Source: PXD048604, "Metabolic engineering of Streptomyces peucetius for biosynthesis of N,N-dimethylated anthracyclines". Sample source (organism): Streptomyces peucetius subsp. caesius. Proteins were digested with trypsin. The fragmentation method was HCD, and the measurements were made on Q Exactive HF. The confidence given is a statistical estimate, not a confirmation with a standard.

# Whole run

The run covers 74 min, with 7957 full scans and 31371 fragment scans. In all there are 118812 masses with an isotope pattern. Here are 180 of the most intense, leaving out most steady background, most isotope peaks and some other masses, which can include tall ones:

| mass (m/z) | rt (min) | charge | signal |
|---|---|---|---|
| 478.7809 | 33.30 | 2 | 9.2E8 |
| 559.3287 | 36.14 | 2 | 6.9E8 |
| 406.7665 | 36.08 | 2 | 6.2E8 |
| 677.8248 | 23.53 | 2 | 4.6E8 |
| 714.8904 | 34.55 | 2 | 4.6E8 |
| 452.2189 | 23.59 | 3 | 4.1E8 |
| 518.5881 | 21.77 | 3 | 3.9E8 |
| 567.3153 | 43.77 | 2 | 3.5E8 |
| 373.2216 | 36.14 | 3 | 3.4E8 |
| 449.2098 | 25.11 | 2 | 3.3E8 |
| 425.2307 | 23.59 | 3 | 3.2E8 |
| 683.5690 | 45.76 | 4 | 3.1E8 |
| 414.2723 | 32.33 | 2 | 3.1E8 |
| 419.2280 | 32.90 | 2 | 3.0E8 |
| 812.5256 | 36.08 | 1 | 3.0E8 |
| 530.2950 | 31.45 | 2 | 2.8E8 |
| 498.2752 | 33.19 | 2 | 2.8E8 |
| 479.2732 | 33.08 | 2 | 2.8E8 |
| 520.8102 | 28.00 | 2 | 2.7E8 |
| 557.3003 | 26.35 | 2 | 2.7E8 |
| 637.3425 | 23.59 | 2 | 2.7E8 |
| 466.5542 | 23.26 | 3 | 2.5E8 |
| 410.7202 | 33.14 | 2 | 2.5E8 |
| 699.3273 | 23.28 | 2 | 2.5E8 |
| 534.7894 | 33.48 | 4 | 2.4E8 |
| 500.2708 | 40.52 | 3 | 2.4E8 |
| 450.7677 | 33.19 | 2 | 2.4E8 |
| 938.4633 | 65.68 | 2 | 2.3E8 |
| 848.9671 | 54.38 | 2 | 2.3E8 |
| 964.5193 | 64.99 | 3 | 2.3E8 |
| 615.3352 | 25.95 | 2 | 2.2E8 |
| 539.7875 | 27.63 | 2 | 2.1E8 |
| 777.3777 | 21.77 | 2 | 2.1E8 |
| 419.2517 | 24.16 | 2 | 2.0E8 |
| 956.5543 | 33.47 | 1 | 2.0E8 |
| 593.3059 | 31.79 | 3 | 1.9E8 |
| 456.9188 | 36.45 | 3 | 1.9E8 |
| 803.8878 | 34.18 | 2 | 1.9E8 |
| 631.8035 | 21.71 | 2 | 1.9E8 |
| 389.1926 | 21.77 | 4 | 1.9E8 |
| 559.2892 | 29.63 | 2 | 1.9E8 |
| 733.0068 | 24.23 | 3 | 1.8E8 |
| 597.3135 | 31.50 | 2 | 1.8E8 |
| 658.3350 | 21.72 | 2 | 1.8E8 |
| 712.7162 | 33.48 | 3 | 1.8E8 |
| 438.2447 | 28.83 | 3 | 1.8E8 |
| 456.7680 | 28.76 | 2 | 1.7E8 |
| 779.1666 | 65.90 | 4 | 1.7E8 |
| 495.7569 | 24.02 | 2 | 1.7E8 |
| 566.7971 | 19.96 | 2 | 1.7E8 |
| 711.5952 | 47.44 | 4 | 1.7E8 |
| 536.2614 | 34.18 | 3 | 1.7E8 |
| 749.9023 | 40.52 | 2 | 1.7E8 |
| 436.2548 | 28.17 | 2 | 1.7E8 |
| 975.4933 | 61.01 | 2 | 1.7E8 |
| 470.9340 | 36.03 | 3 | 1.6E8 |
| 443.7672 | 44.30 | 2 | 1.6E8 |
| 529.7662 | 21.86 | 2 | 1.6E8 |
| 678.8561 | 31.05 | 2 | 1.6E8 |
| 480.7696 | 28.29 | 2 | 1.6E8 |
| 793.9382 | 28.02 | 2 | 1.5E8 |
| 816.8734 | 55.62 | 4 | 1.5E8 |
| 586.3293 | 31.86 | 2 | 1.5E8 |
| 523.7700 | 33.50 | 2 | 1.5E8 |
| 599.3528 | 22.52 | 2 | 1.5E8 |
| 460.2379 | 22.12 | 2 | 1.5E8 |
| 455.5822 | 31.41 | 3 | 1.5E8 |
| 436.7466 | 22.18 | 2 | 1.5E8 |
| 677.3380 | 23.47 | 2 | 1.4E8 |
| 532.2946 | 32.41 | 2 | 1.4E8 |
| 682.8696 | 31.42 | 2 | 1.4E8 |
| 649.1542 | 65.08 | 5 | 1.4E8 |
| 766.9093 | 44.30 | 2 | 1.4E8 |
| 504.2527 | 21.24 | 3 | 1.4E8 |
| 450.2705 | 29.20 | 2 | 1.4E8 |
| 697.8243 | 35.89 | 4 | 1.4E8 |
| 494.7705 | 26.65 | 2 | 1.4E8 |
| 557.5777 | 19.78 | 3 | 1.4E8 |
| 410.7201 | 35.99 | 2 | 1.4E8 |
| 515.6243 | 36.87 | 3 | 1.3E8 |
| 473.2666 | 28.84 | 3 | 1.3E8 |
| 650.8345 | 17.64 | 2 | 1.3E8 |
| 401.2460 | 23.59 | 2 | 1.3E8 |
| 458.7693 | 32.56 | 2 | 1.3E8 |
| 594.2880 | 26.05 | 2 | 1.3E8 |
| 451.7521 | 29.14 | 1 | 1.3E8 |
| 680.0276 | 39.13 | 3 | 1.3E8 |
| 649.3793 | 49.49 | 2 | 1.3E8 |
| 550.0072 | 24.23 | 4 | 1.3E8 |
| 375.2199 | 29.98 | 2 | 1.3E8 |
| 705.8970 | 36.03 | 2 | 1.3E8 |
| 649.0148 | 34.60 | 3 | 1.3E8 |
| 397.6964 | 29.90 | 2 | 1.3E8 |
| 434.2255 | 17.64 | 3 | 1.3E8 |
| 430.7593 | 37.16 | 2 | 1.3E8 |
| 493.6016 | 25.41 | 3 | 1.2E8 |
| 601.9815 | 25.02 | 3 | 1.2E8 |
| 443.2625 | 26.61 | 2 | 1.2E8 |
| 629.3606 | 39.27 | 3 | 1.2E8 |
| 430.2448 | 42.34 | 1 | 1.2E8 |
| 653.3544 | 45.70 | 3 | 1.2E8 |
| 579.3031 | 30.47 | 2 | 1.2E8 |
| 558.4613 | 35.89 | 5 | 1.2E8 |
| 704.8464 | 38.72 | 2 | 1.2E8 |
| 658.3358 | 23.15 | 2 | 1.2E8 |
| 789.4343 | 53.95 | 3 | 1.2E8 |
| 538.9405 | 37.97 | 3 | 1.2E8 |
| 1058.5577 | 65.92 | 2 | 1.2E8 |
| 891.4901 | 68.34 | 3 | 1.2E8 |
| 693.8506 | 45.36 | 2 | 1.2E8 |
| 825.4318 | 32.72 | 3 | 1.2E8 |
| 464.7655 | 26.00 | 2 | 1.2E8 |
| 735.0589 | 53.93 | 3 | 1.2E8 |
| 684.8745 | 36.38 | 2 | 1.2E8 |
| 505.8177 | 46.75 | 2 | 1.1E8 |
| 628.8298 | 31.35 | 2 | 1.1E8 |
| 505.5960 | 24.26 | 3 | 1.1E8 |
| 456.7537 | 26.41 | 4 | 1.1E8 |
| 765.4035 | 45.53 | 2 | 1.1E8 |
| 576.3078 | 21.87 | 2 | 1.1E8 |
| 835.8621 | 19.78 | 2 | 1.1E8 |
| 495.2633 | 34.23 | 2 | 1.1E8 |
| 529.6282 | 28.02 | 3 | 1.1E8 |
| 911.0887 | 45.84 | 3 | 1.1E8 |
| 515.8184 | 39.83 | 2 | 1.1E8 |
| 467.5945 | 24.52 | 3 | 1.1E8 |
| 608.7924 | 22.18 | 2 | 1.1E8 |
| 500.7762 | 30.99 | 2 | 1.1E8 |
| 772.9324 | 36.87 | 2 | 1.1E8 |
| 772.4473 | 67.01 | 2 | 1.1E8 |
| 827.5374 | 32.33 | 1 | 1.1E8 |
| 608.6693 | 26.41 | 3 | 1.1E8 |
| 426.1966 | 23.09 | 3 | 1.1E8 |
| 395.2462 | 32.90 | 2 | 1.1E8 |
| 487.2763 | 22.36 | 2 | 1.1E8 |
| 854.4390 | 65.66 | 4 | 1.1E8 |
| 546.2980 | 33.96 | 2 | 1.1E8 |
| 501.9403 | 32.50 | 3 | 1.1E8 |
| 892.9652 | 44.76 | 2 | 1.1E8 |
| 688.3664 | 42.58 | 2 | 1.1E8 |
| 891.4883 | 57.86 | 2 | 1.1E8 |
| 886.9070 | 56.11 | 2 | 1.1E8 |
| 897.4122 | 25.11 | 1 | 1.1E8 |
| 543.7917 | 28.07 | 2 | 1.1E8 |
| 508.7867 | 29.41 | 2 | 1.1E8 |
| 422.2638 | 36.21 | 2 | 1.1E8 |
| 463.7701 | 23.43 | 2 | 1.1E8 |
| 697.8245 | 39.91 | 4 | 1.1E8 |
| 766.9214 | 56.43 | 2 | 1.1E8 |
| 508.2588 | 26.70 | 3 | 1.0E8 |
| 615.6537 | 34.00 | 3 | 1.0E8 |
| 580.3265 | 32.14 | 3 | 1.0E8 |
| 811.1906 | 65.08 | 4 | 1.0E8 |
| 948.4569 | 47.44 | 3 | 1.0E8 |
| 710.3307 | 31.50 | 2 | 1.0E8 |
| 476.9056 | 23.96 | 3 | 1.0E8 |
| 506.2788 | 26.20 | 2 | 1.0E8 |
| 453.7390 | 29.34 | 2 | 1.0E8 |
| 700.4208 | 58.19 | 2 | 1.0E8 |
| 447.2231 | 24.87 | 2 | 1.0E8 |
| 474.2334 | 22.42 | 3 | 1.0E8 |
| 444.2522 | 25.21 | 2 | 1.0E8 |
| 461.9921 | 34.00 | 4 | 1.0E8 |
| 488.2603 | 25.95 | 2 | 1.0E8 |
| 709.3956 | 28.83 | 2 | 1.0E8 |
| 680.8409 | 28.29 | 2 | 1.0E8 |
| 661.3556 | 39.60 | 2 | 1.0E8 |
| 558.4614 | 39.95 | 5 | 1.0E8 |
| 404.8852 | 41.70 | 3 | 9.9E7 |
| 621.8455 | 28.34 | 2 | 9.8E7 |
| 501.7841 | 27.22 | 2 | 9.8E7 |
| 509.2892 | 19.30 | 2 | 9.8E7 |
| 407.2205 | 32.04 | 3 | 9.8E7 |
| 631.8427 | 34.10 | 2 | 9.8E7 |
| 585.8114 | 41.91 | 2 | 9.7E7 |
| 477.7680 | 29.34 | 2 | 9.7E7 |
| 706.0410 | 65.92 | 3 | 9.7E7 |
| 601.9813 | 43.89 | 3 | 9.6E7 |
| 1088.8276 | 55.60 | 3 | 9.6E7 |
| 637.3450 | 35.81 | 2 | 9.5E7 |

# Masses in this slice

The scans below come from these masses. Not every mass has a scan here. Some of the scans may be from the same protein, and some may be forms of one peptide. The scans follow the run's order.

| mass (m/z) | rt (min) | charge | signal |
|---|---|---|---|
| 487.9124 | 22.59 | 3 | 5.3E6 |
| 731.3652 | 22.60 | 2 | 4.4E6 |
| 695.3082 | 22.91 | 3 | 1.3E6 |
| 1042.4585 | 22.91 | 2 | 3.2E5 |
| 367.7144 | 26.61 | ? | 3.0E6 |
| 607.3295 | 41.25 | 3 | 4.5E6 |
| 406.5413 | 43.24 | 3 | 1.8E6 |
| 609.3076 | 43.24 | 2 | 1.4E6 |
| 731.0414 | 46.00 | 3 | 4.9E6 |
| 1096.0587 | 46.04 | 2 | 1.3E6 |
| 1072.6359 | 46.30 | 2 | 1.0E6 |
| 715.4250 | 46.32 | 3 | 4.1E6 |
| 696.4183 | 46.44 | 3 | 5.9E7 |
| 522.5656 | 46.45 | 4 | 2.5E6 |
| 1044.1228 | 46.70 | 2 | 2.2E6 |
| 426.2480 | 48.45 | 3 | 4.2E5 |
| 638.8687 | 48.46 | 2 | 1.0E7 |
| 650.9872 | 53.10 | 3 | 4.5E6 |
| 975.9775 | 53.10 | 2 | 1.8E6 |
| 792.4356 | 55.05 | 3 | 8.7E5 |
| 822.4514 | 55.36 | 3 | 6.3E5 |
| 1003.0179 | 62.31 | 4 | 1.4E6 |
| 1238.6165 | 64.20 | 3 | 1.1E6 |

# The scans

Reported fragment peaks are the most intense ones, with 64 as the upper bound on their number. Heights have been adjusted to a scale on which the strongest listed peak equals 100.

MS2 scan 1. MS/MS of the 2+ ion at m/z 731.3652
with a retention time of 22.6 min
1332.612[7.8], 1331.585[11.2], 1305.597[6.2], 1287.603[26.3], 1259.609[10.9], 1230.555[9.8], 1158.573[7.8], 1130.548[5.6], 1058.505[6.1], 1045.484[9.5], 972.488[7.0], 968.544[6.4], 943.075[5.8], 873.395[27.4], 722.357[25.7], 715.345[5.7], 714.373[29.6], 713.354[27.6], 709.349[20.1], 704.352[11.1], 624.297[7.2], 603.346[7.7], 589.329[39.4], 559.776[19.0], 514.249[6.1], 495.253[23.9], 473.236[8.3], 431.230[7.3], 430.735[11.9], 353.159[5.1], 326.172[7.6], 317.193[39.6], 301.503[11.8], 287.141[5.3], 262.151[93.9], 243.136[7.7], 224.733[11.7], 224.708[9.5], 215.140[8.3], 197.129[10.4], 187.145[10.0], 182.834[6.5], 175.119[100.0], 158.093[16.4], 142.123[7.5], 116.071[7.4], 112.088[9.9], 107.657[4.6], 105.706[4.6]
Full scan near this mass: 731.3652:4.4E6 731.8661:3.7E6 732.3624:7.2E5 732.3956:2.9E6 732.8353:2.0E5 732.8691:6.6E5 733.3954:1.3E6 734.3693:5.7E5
Matched peaks: y1 = 175.119, y5 = 589.329, b7 = 873.395, b11 = 1287.603, p-18(2+) = 722.357, y8(2+) = 495.253, y9(2+) = 559.776, y1-17 = 158.093, y7(2+) = 430.735, y11-17 = 1331.585, y6 = 704.352, a11 = 1259.609, b2-18 = 197.129, a2 = 187.145, R-17 immonium = 112.088, y10-17 = 1230.555, b9 = 1045.484, b2 = 215.140, b10 = 1158.573, internal LE = 243.136, b3-18 = 326.172, y10(2+) = 624.297, y8-17 = 972.488
Best hit: ITEEERDATLER 99%

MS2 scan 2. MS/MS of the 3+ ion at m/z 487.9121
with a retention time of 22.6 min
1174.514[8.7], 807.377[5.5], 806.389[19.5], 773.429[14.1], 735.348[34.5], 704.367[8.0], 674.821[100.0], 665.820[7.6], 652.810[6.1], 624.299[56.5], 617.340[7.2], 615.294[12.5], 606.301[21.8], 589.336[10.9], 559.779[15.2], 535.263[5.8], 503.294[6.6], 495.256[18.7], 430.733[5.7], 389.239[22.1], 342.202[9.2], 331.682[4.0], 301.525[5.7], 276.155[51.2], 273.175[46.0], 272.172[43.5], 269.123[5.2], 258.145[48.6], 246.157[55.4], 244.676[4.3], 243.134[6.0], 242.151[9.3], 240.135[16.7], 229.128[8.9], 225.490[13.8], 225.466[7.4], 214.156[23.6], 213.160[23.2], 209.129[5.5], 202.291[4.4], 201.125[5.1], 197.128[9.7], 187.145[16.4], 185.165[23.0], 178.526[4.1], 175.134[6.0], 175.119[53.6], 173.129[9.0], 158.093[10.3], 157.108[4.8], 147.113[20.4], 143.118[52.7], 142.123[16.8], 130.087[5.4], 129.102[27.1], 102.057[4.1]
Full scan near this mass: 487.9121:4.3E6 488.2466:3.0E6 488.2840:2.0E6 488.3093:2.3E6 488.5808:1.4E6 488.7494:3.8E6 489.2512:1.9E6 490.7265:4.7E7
Same neutral mass as scan 1, at another charge and at about the same time. Recurring here: that scan's y1, y5, y6, y7(2+), y8(2+), y9(2+) and y10(2+).
Matched peaks: y11(2+) = 674.821, y10(2+) = 624.299, y1 = 175.119, y8(2+) = 495.256, a2 = 187.145, y9(2+) = 559.779, y10-18(2+) = 615.294, y5 = 589.336, y1-17 = 158.093, b2-18 = 197.128, y6 = 704.367, y11-18(2+) = 665.820, y7(2+) = 430.733, y3(2+) = 209.129, y1-18 = 157.108, E immonium = 102.057
Best hit: ITEEERDATLER 99%

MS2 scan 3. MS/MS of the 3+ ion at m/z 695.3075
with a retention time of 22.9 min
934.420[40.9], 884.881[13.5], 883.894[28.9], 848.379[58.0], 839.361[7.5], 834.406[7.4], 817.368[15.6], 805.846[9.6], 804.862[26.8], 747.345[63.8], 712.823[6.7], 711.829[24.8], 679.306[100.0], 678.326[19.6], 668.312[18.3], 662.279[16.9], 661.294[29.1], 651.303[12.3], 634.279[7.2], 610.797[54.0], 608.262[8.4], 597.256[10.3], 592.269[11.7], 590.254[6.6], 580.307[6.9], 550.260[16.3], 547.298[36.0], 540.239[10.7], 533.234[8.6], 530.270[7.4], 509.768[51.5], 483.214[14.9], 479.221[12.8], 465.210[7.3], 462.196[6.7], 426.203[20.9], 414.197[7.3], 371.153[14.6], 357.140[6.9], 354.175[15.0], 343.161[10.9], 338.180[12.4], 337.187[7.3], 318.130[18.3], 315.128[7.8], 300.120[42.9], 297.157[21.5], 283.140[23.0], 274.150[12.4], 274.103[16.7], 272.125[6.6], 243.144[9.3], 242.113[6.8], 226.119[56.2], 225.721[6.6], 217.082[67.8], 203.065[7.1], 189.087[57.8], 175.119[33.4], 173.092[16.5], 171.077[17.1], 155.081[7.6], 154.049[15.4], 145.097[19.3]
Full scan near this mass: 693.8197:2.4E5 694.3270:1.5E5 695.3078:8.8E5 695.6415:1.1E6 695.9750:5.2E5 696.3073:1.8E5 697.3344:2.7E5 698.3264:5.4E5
Matched peaks: b2 = 217.082, y14(2+) = 747.345, y16(2+) = 848.379, a2 = 189.087, y11(2+) = 610.797, y9(2+) = 509.768, b3-18 = 300.120, y18(2+) = 934.420, y4 = 547.298, y1 = 175.119, y17(2+) = 883.894, y15(2+) = 804.862, y13(2+) = 711.829, internal TA-28 = 145.097, b3 = 318.130, y12(2+) = 668.312, internal ASD = 274.103, internal TA = 173.092, b4-18 = 371.153, y4(2+) = 274.150, internal TA-18 = 155.081, y7 = 834.406, y4-17 = 530.270, internal SD = 203.065
Best hit: SETASDASDSDALATDSRER 99%

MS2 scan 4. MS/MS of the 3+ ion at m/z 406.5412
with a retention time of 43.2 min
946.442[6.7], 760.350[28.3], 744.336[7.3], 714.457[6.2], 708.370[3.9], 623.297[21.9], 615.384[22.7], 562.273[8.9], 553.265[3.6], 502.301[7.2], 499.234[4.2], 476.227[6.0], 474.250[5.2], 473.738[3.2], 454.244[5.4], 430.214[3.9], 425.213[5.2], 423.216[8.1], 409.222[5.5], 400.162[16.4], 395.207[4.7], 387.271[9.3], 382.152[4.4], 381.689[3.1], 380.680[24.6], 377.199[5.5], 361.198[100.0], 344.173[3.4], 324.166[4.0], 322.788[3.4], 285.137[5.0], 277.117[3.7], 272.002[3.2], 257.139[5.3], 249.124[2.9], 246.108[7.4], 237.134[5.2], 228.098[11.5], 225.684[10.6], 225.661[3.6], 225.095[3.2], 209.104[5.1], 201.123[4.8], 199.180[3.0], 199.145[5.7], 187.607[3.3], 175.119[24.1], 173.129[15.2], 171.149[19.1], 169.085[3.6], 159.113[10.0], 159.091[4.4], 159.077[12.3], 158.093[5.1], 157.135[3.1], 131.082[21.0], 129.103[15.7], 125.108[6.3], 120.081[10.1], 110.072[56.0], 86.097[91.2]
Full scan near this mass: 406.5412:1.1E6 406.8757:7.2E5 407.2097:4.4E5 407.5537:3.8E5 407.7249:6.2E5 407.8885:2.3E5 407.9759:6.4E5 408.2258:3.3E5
Matched peaks: y2 = 361.198, L/I immonium = 86.097, H immonium = 110.072, y5 = 760.350, y5(2+) = 380.680, y1 = 175.119, y4 = 623.297, internal SA-28 = 131.082, internal HFD = 400.162, a2 = 173.129, internal SA = 159.077, internal SAS-18 = 228.098, F immonium = 120.081, internal SAS = 246.108, y7 = 946.442, y3 = 476.227, internal HF-28 = 257.139, internal VH = 237.134, y1-17 = 158.093, internal HF = 285.137, b2 = 201.123, internal ASVH = 395.207, W immonium = 159.091, internal VHFD = 499.234, internal SVH = 324.166, y6(2+) = 430.214, y2-17 = 344.173, y7(2+) = 473.738
Best hit: LSASVHFDWR 99%
From: Argininosuccinate lyase (argH, A0ABY6I2E9)

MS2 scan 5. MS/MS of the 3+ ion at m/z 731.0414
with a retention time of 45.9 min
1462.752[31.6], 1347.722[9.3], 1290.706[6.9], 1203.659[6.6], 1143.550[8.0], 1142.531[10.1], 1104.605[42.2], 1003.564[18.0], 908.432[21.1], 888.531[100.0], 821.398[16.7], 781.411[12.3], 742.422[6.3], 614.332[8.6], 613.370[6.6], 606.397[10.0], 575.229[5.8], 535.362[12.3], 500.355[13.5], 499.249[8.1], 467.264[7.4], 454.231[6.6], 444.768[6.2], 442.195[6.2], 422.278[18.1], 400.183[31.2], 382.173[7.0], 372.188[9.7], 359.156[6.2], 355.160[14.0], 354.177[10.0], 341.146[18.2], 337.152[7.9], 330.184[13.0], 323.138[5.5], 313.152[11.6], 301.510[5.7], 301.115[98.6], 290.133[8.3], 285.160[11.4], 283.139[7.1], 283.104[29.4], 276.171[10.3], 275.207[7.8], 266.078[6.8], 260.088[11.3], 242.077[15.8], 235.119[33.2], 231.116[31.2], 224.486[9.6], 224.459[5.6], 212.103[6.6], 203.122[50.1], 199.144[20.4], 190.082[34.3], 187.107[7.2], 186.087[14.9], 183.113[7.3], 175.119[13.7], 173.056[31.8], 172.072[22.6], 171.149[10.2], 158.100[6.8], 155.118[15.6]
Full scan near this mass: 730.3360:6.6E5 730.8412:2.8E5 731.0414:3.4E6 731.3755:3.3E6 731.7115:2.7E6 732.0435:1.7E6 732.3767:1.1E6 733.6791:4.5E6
Matched peaks: y8 = 888.531, b3 = 301.115, internal VM-28 = 203.122, y10 = 1104.605, b2 = 173.056, y14 = 1462.752, internal VM = 231.116, b4 = 400.183, b3-18 = 283.104, internal VV = 199.144, y3 = 422.278, y9 = 1003.564, internal N(+0.98)GS-18 = 242.077, internal GQ = 186.087, internal VVM = 330.184, y4 = 535.362, y15(2+) = 781.411, internal N(+0.98)GS = 260.088, internal FK = 276.171, internal VV-28 = 171.149, internal PNAA = 354.177, y5 = 606.397, a4 = 372.188, y13 = 1347.722, internal PNAALF = 614.332, b5 = 499.249, y2 = 275.207, internal PNAAL = 467.264, internal SV = 187.107, internal PNA = 283.139, b4-18 = 382.173, y12 = 1290.706, internal PN = 212.103, internal VN(+0.98)GS = 359.156, y8(2+) = 444.768
Best hit: DGQVVMVN(+0.98)GSVTDPNAALFKK 90%

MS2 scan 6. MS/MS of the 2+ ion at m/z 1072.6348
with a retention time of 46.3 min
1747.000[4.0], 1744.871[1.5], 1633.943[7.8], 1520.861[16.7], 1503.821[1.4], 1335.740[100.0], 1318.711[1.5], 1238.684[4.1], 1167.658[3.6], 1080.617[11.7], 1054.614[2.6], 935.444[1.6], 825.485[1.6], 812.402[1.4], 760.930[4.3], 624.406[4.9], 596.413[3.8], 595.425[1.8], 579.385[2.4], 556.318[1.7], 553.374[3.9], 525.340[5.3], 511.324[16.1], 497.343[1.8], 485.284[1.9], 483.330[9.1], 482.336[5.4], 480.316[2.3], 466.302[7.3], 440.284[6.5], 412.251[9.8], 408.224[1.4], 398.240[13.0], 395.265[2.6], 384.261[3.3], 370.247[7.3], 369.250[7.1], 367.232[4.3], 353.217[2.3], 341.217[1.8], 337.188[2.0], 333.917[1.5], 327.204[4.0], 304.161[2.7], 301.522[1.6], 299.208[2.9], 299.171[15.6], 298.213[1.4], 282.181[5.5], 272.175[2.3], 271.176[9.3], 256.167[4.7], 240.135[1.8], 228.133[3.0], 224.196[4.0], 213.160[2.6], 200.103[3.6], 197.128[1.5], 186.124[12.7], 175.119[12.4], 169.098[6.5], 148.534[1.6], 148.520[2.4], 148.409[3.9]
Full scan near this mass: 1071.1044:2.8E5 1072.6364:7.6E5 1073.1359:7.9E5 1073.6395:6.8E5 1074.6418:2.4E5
Matched peaks: y15 = 1335.740, y16 = 1520.861, b6 = 511.324, b4 = 299.171, b5 = 398.240, y1 = 175.119, y12 = 1080.617, a4 = 271.176, a6 = 483.330, y17 = 1633.943, a5 = 370.247, internal GVVL = 369.250, internal PA = 169.098, b7 = 624.406, internal GVV = 256.167, y16(2+) = 760.930, y14 = 1238.684, internal AGVV = 327.204, a7 = 596.413, b3 = 200.103, y13 = 1167.658, internal AGV = 228.133, internal LK(+57.02) = 299.208, internal VL = 213.160, y5 = 485.284, internal GVIA = 341.217, y6 = 556.318, internal PV = 197.128, y15-17 = 1318.711, y16-17 = 1503.821
Best hit: AAGVVLLK(+57.02)PASPGTGVIAGGPVR 90%

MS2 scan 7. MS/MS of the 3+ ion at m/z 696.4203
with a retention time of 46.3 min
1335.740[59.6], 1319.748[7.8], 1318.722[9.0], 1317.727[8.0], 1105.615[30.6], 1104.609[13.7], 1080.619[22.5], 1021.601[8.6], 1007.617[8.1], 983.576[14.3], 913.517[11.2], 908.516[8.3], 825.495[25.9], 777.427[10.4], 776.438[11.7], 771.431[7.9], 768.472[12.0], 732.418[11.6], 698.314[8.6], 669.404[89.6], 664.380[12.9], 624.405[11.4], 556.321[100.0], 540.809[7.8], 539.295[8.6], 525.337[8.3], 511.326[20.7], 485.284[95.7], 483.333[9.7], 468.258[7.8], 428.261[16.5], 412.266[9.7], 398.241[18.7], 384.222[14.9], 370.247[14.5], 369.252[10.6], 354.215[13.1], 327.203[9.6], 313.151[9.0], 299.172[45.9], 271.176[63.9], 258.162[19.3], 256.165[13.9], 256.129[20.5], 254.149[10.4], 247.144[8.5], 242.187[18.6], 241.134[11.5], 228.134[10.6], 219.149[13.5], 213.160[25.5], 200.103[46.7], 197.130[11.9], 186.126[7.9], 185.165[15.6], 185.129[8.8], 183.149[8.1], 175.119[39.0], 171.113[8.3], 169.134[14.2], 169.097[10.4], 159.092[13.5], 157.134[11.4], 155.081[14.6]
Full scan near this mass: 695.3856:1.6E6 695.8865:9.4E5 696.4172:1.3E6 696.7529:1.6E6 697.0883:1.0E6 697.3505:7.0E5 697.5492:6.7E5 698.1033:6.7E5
Relative to scan 6, the neutral mass is about 57.02 Da lighter. The peaks in common include scan 6's b5, b6, b7, y1, y5, y6, y12 and y15. Moved by the same mass, divided by the ion's charge: that scan's y16(2+) to 732.418.
Matched peaks: y6 = 556.321, y5 = 485.284, y7 = 669.404, a4 = 271.176, y15 = 1335.740, b3 = 200.103, b4 = 299.172, y1 = 175.119, y9 = 825.495, internal VL = 213.160, y12 = 1080.619, b6 = 511.326, internal PAS = 256.129, b5 = 398.241, internal LK = 242.187, y4 = 428.261, internal VL-28 = 185.165, internal KPAS = 384.222, internal PG = 155.081, a5 = 370.247, y11 = 983.576, internal PV-28 = 169.134, internal GVV = 256.165, y3-17 = 354.215, y8 = 768.472, internal PV = 197.130, y16(2+) = 732.418, internal IA-28 = 157.134, b7 = 624.405, internal AGV = 228.134, internal GVVL = 369.252, internal PA = 169.097, internal GPV = 254.149, a6 = 483.333, internal AGVV = 327.203, y15-17 = 1318.722, internal ASPG = 313.151, internal IA = 185.129, y6-17 = 539.295, b11 = 1007.617, y15-18 = 1317.727, y3(2+) = 186.126, y12(2+) = 540.809, y5-17 = 468.258
Best hit: AAGVVLLKPASPGTGVIAGGPVR 99%

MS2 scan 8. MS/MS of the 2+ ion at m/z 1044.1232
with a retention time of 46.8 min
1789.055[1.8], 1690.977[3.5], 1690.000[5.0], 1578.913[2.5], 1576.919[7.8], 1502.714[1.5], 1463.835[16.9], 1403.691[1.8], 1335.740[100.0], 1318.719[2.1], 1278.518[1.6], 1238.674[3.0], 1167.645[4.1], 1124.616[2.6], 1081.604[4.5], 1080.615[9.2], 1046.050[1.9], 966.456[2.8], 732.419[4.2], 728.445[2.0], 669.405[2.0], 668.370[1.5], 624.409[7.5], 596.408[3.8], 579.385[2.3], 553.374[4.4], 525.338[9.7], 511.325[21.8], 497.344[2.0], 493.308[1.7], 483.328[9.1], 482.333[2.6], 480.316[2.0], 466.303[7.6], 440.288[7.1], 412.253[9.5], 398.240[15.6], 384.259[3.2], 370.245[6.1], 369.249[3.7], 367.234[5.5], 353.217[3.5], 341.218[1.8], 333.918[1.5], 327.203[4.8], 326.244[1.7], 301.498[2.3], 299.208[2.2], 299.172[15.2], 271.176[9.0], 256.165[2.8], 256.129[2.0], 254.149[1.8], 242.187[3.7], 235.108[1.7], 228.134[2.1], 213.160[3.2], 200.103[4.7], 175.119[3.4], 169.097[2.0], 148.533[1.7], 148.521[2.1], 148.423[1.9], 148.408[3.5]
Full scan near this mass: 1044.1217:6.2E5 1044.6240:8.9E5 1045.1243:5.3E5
The same neutral mass as scan 7, in a different charge state. The peaks in common include that scan's b5, b6, b7, y1, y7, y12, y15 and y16(2+).
Matched peaks: y15 = 1335.740, b6 = 511.325, y16 = 1463.835, b5 = 398.240, b4 = 299.172, y12 = 1080.615, a6 = 483.328, a4 = 271.176, y17 = 1576.919, b7 = 624.409, a5 = 370.245, y18 = 1690.000, internal AGVV = 327.203, b3 = 200.103, y16(2+) = 732.419, y13 = 1167.645, internal LK = 242.187, internal GVVL = 369.249, y1 = 175.119, internal VL = 213.160, internal GVV = 256.165, internal AGV = 228.134, y15-17 = 1318.719, internal PA = 169.097, y7 = 669.405, internal PAS = 256.129, internal GPV = 254.149, internal GVIA = 341.218, y19 = 1789.055, internal VLL = 326.244, y15(2+) = 668.370
Best hit: AAGVVLLKPASPGTGVIAGGPVR 99%

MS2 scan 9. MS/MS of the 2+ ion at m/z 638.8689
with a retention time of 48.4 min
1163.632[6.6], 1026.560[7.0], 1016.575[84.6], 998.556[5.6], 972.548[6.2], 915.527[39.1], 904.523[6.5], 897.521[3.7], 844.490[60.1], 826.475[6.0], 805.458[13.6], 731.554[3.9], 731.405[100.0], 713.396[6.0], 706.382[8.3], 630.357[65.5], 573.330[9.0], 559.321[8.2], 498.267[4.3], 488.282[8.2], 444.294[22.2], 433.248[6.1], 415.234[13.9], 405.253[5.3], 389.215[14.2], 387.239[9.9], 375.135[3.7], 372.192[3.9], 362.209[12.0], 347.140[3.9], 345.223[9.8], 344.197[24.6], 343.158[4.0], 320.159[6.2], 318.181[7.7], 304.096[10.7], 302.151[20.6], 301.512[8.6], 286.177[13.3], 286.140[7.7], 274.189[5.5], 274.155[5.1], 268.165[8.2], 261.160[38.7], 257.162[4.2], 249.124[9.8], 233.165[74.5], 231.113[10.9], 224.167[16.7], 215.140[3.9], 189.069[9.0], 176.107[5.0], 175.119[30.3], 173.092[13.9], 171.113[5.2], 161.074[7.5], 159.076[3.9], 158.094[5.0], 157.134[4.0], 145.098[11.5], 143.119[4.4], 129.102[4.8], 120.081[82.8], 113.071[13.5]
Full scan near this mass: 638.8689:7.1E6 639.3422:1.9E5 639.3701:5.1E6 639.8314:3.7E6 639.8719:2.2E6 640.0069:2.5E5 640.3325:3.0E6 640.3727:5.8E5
Matched peaks: y7 = 731.405, y10 = 1016.575, F immonium = 120.081, a2 = 233.165, y6 = 630.357, y8 = 844.490, y9 = 915.527, b2 = 261.160, y1 = 175.119, b3-18 = 344.197, y4 = 444.294, internal FTA-18 = 302.151, b4-18 = 415.234, internal TA = 173.092, internal TAL = 286.177, b3 = 362.209, internal TA-28 = 145.098, internal FT-18 = 231.113, internal FT = 249.124, y3 = 345.223, y5 = 573.330, internal TAL-18 = 268.165, internal GEV = 286.140, y11 = 1163.632, internal FTA = 320.159, b4 = 433.248, y8-18 = 826.475, y7-18 = 713.396, y10-18 = 998.556, y2 = 274.189, a4 = 405.253, internal VA = 171.113, y1-17 = 158.094, internal VA-28 = 143.119, y2-17 = 257.162, internal TG = 159.076, internal LT = 215.140, y9-18 = 897.521
Best hit: IFTALTGEVAVR 99%
Likely also present: GMDAVVFAVGNAK (2+, m/z 639.83): b2 = 189.069, b3 = 304.096, b4 = 375.135, y4 = 389.215, y5 = 488.282, y6 = 559.321, y8 = 805.458, y9 = 904.523

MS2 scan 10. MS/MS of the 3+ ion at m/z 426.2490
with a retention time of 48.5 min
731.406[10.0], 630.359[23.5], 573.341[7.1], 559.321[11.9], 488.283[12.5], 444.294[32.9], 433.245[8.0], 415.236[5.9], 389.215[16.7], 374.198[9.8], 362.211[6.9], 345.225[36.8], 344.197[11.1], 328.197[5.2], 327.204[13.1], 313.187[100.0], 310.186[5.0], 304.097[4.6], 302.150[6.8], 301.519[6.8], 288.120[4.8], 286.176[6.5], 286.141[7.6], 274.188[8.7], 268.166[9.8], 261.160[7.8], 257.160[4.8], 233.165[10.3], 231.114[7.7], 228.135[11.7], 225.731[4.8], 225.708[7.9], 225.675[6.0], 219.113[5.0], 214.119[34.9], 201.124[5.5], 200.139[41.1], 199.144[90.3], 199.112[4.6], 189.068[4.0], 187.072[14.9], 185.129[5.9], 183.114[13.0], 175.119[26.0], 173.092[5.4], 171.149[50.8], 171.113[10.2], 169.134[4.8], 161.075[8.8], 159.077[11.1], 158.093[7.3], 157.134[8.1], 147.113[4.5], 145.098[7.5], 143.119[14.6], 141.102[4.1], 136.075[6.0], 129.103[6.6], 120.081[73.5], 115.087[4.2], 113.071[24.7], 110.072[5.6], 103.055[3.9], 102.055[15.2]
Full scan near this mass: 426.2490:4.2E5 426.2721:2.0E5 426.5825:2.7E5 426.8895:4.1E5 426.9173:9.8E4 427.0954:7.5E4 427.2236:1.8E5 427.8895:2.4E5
The same neutral mass as scan 9, at another charge and at about the same time. Shared peaks include that scan's b4, y1, y2, y3, y4, y5, y6 and y7.
Matched peaks: F immonium = 120.081, y3 = 345.225, y4 = 444.294, y1 = 175.119, y6 = 630.359, E immonium = 102.055, b3-18 = 344.197, a2 = 233.165, y7 = 731.406, internal TAL-18 = 268.166, y2 = 274.188, b4 = 433.245, b2 = 261.160, internal GEV = 286.141, y1-17 = 158.093, y5 = 573.341, b3 = 362.211, internal TAL = 286.176, b4-18 = 415.236, y3-17 = 328.197, internal TGE = 288.120, y2-17 = 257.160
Best hit: IFTALTGEVAVR 99%
Likely also present: GMDAVVFAVGNAK (3+, m/z 426.89): y1 = 147.113, b2 = 189.068, b3 = 304.097, y4 = 389.215, y5 = 488.283, y6 = 559.321

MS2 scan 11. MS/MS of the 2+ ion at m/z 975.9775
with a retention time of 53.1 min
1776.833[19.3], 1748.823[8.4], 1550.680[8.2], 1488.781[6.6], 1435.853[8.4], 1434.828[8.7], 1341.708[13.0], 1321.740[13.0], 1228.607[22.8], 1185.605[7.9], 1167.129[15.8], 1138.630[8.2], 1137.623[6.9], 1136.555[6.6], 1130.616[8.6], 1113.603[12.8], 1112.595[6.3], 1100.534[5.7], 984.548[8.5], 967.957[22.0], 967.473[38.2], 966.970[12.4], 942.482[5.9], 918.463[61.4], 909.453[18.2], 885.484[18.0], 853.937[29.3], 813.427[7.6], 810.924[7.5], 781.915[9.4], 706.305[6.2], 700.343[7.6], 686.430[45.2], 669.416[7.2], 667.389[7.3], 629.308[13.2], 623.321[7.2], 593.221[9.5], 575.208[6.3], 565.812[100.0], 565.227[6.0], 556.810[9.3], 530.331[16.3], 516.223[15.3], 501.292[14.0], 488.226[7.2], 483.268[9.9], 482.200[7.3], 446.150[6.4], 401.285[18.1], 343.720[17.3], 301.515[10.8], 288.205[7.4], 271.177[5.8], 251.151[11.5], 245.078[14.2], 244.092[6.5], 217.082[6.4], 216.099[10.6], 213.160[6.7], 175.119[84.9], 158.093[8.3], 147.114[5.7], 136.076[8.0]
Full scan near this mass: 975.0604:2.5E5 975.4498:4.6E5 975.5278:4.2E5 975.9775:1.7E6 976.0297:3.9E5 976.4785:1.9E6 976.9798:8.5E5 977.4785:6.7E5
Matched peaks: y9(2+) = 565.812, y1 = 175.119, y16(2+) = 918.463, y5 = 686.430, p-17(2+) = 967.473, y15(2+) = 853.937, y10-17 = 1228.607, b16 = 1776.833, y16-18(2+) = 909.453, y3 = 401.285, y7-17 = 885.484, y4 = 530.331, b2 = 245.078, y8(2+) = 501.292, y11-17 = 1341.708, y9-17 = 1113.603, p-18(2+) = 966.970, b6 = 593.221, y13(2+) = 781.915, y9-18(2+) = 556.810, y9 = 1130.616, y8-17 = 984.548, y1-17 = 158.093, b14 = 1550.680, y2 = 288.205, y10(2+) = 623.321, y12-17 = 1488.781, a2 = 217.082, b5 = 446.150, b6-18 = 575.208, y9-18 = 1112.595, b7 = 706.305, a6 = 565.227, y2-17 = 271.177
Best hit: DESGGFIDEVTDREILR 99%

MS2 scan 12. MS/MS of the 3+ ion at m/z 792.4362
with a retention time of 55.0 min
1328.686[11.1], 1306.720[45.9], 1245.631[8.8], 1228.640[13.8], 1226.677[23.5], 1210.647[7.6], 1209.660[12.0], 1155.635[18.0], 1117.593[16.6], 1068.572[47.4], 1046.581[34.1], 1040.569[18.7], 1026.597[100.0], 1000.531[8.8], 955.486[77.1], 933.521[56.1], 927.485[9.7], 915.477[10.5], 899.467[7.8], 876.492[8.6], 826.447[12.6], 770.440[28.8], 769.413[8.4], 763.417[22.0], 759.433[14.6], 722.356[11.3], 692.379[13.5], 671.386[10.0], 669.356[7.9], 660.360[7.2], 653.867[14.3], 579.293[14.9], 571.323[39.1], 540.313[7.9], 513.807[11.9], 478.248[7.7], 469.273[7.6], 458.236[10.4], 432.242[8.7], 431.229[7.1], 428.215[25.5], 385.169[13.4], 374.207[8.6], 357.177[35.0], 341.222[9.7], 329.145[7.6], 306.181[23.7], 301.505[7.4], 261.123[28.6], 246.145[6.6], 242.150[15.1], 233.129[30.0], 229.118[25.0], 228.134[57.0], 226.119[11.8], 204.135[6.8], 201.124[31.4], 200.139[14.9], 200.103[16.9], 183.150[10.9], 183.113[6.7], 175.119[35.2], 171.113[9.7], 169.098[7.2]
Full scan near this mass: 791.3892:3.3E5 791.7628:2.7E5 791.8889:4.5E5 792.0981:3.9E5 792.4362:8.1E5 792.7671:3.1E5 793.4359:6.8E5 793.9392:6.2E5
Matched peaks: b9 = 955.486, y9 = 933.521, b10 = 1068.572, y12 = 1306.720, b5 = 571.323, y7 = 763.417, a10 = 1040.569, internal GIA = 242.150, y5 = 579.293, y12(2+) = 653.867, y6 = 692.379, internal PTGE = 385.169, b8 = 826.447, y11 = 1209.660, b12 = 1328.686, b4 = 458.236, a9 = 927.485, y8 = 876.492, internal LPY = 374.207, b7 = 769.413, b9(2+) = 478.248, internal PYIG = 431.229
Best hit: RTAEIPTGELPYIGIALC(+57.02)GSKK picked at isotope +1 99%

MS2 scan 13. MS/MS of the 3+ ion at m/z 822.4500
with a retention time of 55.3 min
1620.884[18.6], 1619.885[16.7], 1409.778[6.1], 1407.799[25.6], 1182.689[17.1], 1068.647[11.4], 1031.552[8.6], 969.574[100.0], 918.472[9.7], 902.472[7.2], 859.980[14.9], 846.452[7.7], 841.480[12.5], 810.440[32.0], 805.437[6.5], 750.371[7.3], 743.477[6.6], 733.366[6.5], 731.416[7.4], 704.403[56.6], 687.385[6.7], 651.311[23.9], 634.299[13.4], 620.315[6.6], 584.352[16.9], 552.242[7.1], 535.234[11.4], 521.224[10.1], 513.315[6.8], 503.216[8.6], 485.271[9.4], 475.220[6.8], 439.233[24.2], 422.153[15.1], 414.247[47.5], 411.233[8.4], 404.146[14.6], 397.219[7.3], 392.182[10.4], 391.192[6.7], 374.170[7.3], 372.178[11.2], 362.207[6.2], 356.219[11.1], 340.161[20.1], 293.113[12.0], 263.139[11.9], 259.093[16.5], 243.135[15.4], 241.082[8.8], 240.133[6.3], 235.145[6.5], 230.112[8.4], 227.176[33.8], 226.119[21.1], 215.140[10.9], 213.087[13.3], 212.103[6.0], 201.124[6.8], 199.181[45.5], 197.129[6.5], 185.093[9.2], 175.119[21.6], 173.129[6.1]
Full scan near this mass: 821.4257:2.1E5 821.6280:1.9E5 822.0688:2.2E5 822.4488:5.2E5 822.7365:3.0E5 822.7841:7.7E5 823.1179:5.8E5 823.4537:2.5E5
Matched peaks: y8 = 969.574, y12(2+) = 704.403, a2 = 199.181, b2 = 227.176, y14(2+) = 810.440, y12 = 1407.799, internal PQNV = 439.233, internal PDPQNV = 651.311, internal PQN = 340.161, y14 iso1 = 1620.884, y10 = 1182.689, y14 = 1619.885, y15(2+) = 859.980, y9 = 1068.647, internal LEE = 372.178, b3 = 356.219, internal EYV = 392.182, internal EEYV = 521.224, b7 = 846.452, internal EYV-18 = 374.170, internal PDPQN = 552.242, y6 = 743.477, internal YVV = 362.207
Best hit: ILEEYVVPDPQNVPEEVLVRK 90%

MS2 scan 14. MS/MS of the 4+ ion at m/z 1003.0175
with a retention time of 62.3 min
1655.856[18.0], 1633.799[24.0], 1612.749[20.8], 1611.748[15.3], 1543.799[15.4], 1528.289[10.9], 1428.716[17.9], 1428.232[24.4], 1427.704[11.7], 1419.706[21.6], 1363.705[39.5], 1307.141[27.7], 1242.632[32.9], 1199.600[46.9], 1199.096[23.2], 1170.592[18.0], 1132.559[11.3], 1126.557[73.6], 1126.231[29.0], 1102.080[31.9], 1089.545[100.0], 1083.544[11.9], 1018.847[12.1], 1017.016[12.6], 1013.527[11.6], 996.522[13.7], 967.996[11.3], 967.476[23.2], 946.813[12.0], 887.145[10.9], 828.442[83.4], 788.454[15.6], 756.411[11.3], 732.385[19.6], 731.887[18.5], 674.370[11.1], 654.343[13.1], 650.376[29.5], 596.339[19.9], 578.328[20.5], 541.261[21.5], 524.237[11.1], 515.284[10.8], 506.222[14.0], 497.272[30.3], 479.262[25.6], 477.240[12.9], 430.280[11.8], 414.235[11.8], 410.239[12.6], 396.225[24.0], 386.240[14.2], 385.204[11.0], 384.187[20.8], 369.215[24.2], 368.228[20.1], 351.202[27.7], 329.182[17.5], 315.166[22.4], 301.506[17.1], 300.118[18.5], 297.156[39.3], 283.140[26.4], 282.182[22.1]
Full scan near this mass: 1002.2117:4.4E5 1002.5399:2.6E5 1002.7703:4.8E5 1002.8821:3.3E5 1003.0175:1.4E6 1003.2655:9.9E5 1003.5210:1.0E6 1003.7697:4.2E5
Matched peaks: y31(3+) = 1089.545, y16(2+) = 828.442, y23(2+) iso1 = 1199.600, y26(2+) = 1363.705, b4-18 = 297.156, y24(2+) = 1242.632, y21(2+) = 1102.080, b6-18 = 497.272, y12(2+) = 650.376, y7(2+) = 351.202, y25(2+) = 1307.141, y31(2+) = 1633.799, b5-18 = 396.225, y18(2+) = 967.476, y23(2+) = 1199.096, b4 = 315.166, internal PDSLQ = 541.261, b7-18 = 596.339, internal PDS = 300.118, y16 = 1655.856, y22(2+) = 1170.592, internal TVQ = 329.182, a5 = 386.240, internal PDSLQL = 654.343, y19(2+) = 1017.016, y29(3+) = 1018.847, b5 = 414.235, y4 = 430.280, y27(2+) = 1427.704, y10-17 = 1013.527, y14(2+) = 756.411, b6 = 515.284
Best hit: GGLSVTVQPDSLQLESGHGLVYDGSPDRLSLEAAEALAR picked at isotope +1 98%

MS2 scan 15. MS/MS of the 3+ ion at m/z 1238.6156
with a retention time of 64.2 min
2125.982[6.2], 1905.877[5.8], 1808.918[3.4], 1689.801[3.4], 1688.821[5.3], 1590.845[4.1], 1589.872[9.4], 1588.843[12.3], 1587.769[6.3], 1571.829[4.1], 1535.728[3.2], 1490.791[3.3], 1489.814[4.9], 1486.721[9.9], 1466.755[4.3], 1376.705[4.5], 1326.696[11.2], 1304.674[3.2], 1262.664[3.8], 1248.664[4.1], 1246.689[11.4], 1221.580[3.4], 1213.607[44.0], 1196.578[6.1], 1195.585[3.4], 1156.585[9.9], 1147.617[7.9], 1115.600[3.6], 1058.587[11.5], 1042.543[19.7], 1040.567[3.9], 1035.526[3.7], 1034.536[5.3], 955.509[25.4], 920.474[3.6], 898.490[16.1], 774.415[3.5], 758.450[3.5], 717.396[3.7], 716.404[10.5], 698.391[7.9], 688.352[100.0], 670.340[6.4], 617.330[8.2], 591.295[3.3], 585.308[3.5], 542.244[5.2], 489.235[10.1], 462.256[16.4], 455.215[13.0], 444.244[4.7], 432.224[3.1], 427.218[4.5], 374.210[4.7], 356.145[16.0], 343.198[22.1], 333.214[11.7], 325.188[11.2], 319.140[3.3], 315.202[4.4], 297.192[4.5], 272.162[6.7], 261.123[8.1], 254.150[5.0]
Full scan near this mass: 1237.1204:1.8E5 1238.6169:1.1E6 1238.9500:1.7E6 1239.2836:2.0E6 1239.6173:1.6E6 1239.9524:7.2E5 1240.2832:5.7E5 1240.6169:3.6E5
Matched peaks: y6 = 688.352, y12 = 1213.607, y9 = 955.509, b4 = 343.198, y10 = 1042.543, y4 = 462.256, y8 = 898.490, internal PEE = 356.145, internal PEEV = 455.215, y3 = 333.214, b10 = 1058.587, b4-18 = 325.188, y13 = 1326.696, b7 = 716.404, internal PYLD = 489.235, y11 = 1156.585, y14 = 1486.721, internal PYLDK = 617.330, internal PY = 261.123, b7-18 = 698.391, internal GLT = 272.162, y6-18 = 670.340, y15 = 1587.769, y20 = 2125.982, y12-17 = 1196.578, y18 = 1905.877, y16 = 1688.821, internal PEEVS = 542.244, internal GLT-18 = 254.150, b14 = 1489.814, y4-18 = 444.244, internal PYL = 374.210, b13 = 1376.705, y3-18 = 315.202, b15-17 = 1571.829, b10-18 = 1040.567, b12 = 1262.664, b11 = 1115.600, b6-18 = 585.308, y12-18 = 1195.585, y5 = 591.295, internal GFN = 319.140, internal GFNL = 432.224
Best hit: AGLTPYLDKVGFNLVGYGC(+57.02)TTC(+57.02)IGNSGPLPEEVSK 99%

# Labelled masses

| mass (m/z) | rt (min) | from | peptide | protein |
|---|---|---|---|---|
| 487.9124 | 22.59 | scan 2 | ITEEERDATLER | - |
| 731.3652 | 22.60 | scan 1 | ITEEERDATLER | - |
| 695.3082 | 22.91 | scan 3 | SETASDASDSDALATDSRER | - |
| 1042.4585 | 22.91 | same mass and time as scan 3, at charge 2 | SETASDASDSDALATDSRER | - |
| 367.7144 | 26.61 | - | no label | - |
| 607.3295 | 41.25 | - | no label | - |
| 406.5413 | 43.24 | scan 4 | LSASVHFDWR | argH |
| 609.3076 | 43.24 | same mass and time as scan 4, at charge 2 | LSASVHFDWR | argH |
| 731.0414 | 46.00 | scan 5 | DGQVVMVN(+0.98)GSVTDPNAALFKK | - |
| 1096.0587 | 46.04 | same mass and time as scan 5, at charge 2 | DGQVVMVN(+0.98)GSVTDPNAALFKK | - |
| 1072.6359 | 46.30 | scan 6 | AAGVVLLK(+57.02)PASPGTGVIAGGPVR | - |
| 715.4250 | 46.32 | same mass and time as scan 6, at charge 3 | AAGVVLLK(+57.02)PASPGTGVIAGGPVR | - |
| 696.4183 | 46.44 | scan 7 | AAGVVLLKPASPGTGVIAGGPVR | - |
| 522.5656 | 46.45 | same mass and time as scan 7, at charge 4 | AAGVVLLKPASPGTGVIAGGPVR | - |
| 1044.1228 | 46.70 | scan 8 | AAGVVLLKPASPGTGVIAGGPVR | - |
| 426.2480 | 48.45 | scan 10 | IFTALTGEVAVR | - |
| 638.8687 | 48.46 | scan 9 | IFTALTGEVAVR | - |
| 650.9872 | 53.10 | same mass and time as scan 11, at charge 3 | DESGGFIDEVTDREILR | - |
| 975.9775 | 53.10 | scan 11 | DESGGFIDEVTDREILR | - |
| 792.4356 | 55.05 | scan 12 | RTAEIPTGELPYIGIALC(+57.02)GSKK picked at isotope +1 | - |
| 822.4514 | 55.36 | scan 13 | ILEEYVVPDPQNVPEEVLVRK | - |
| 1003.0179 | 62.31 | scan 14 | GGLSVTVQPDSLQLESGHGLVYDGSPDRLSLEAAEALAR picked at isotope +1 | - |
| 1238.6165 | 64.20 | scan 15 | AGLTPYLDKVGFNLVGYGC(+57.02)TTC(+57.02)IGNSGPLPEEVSK | - |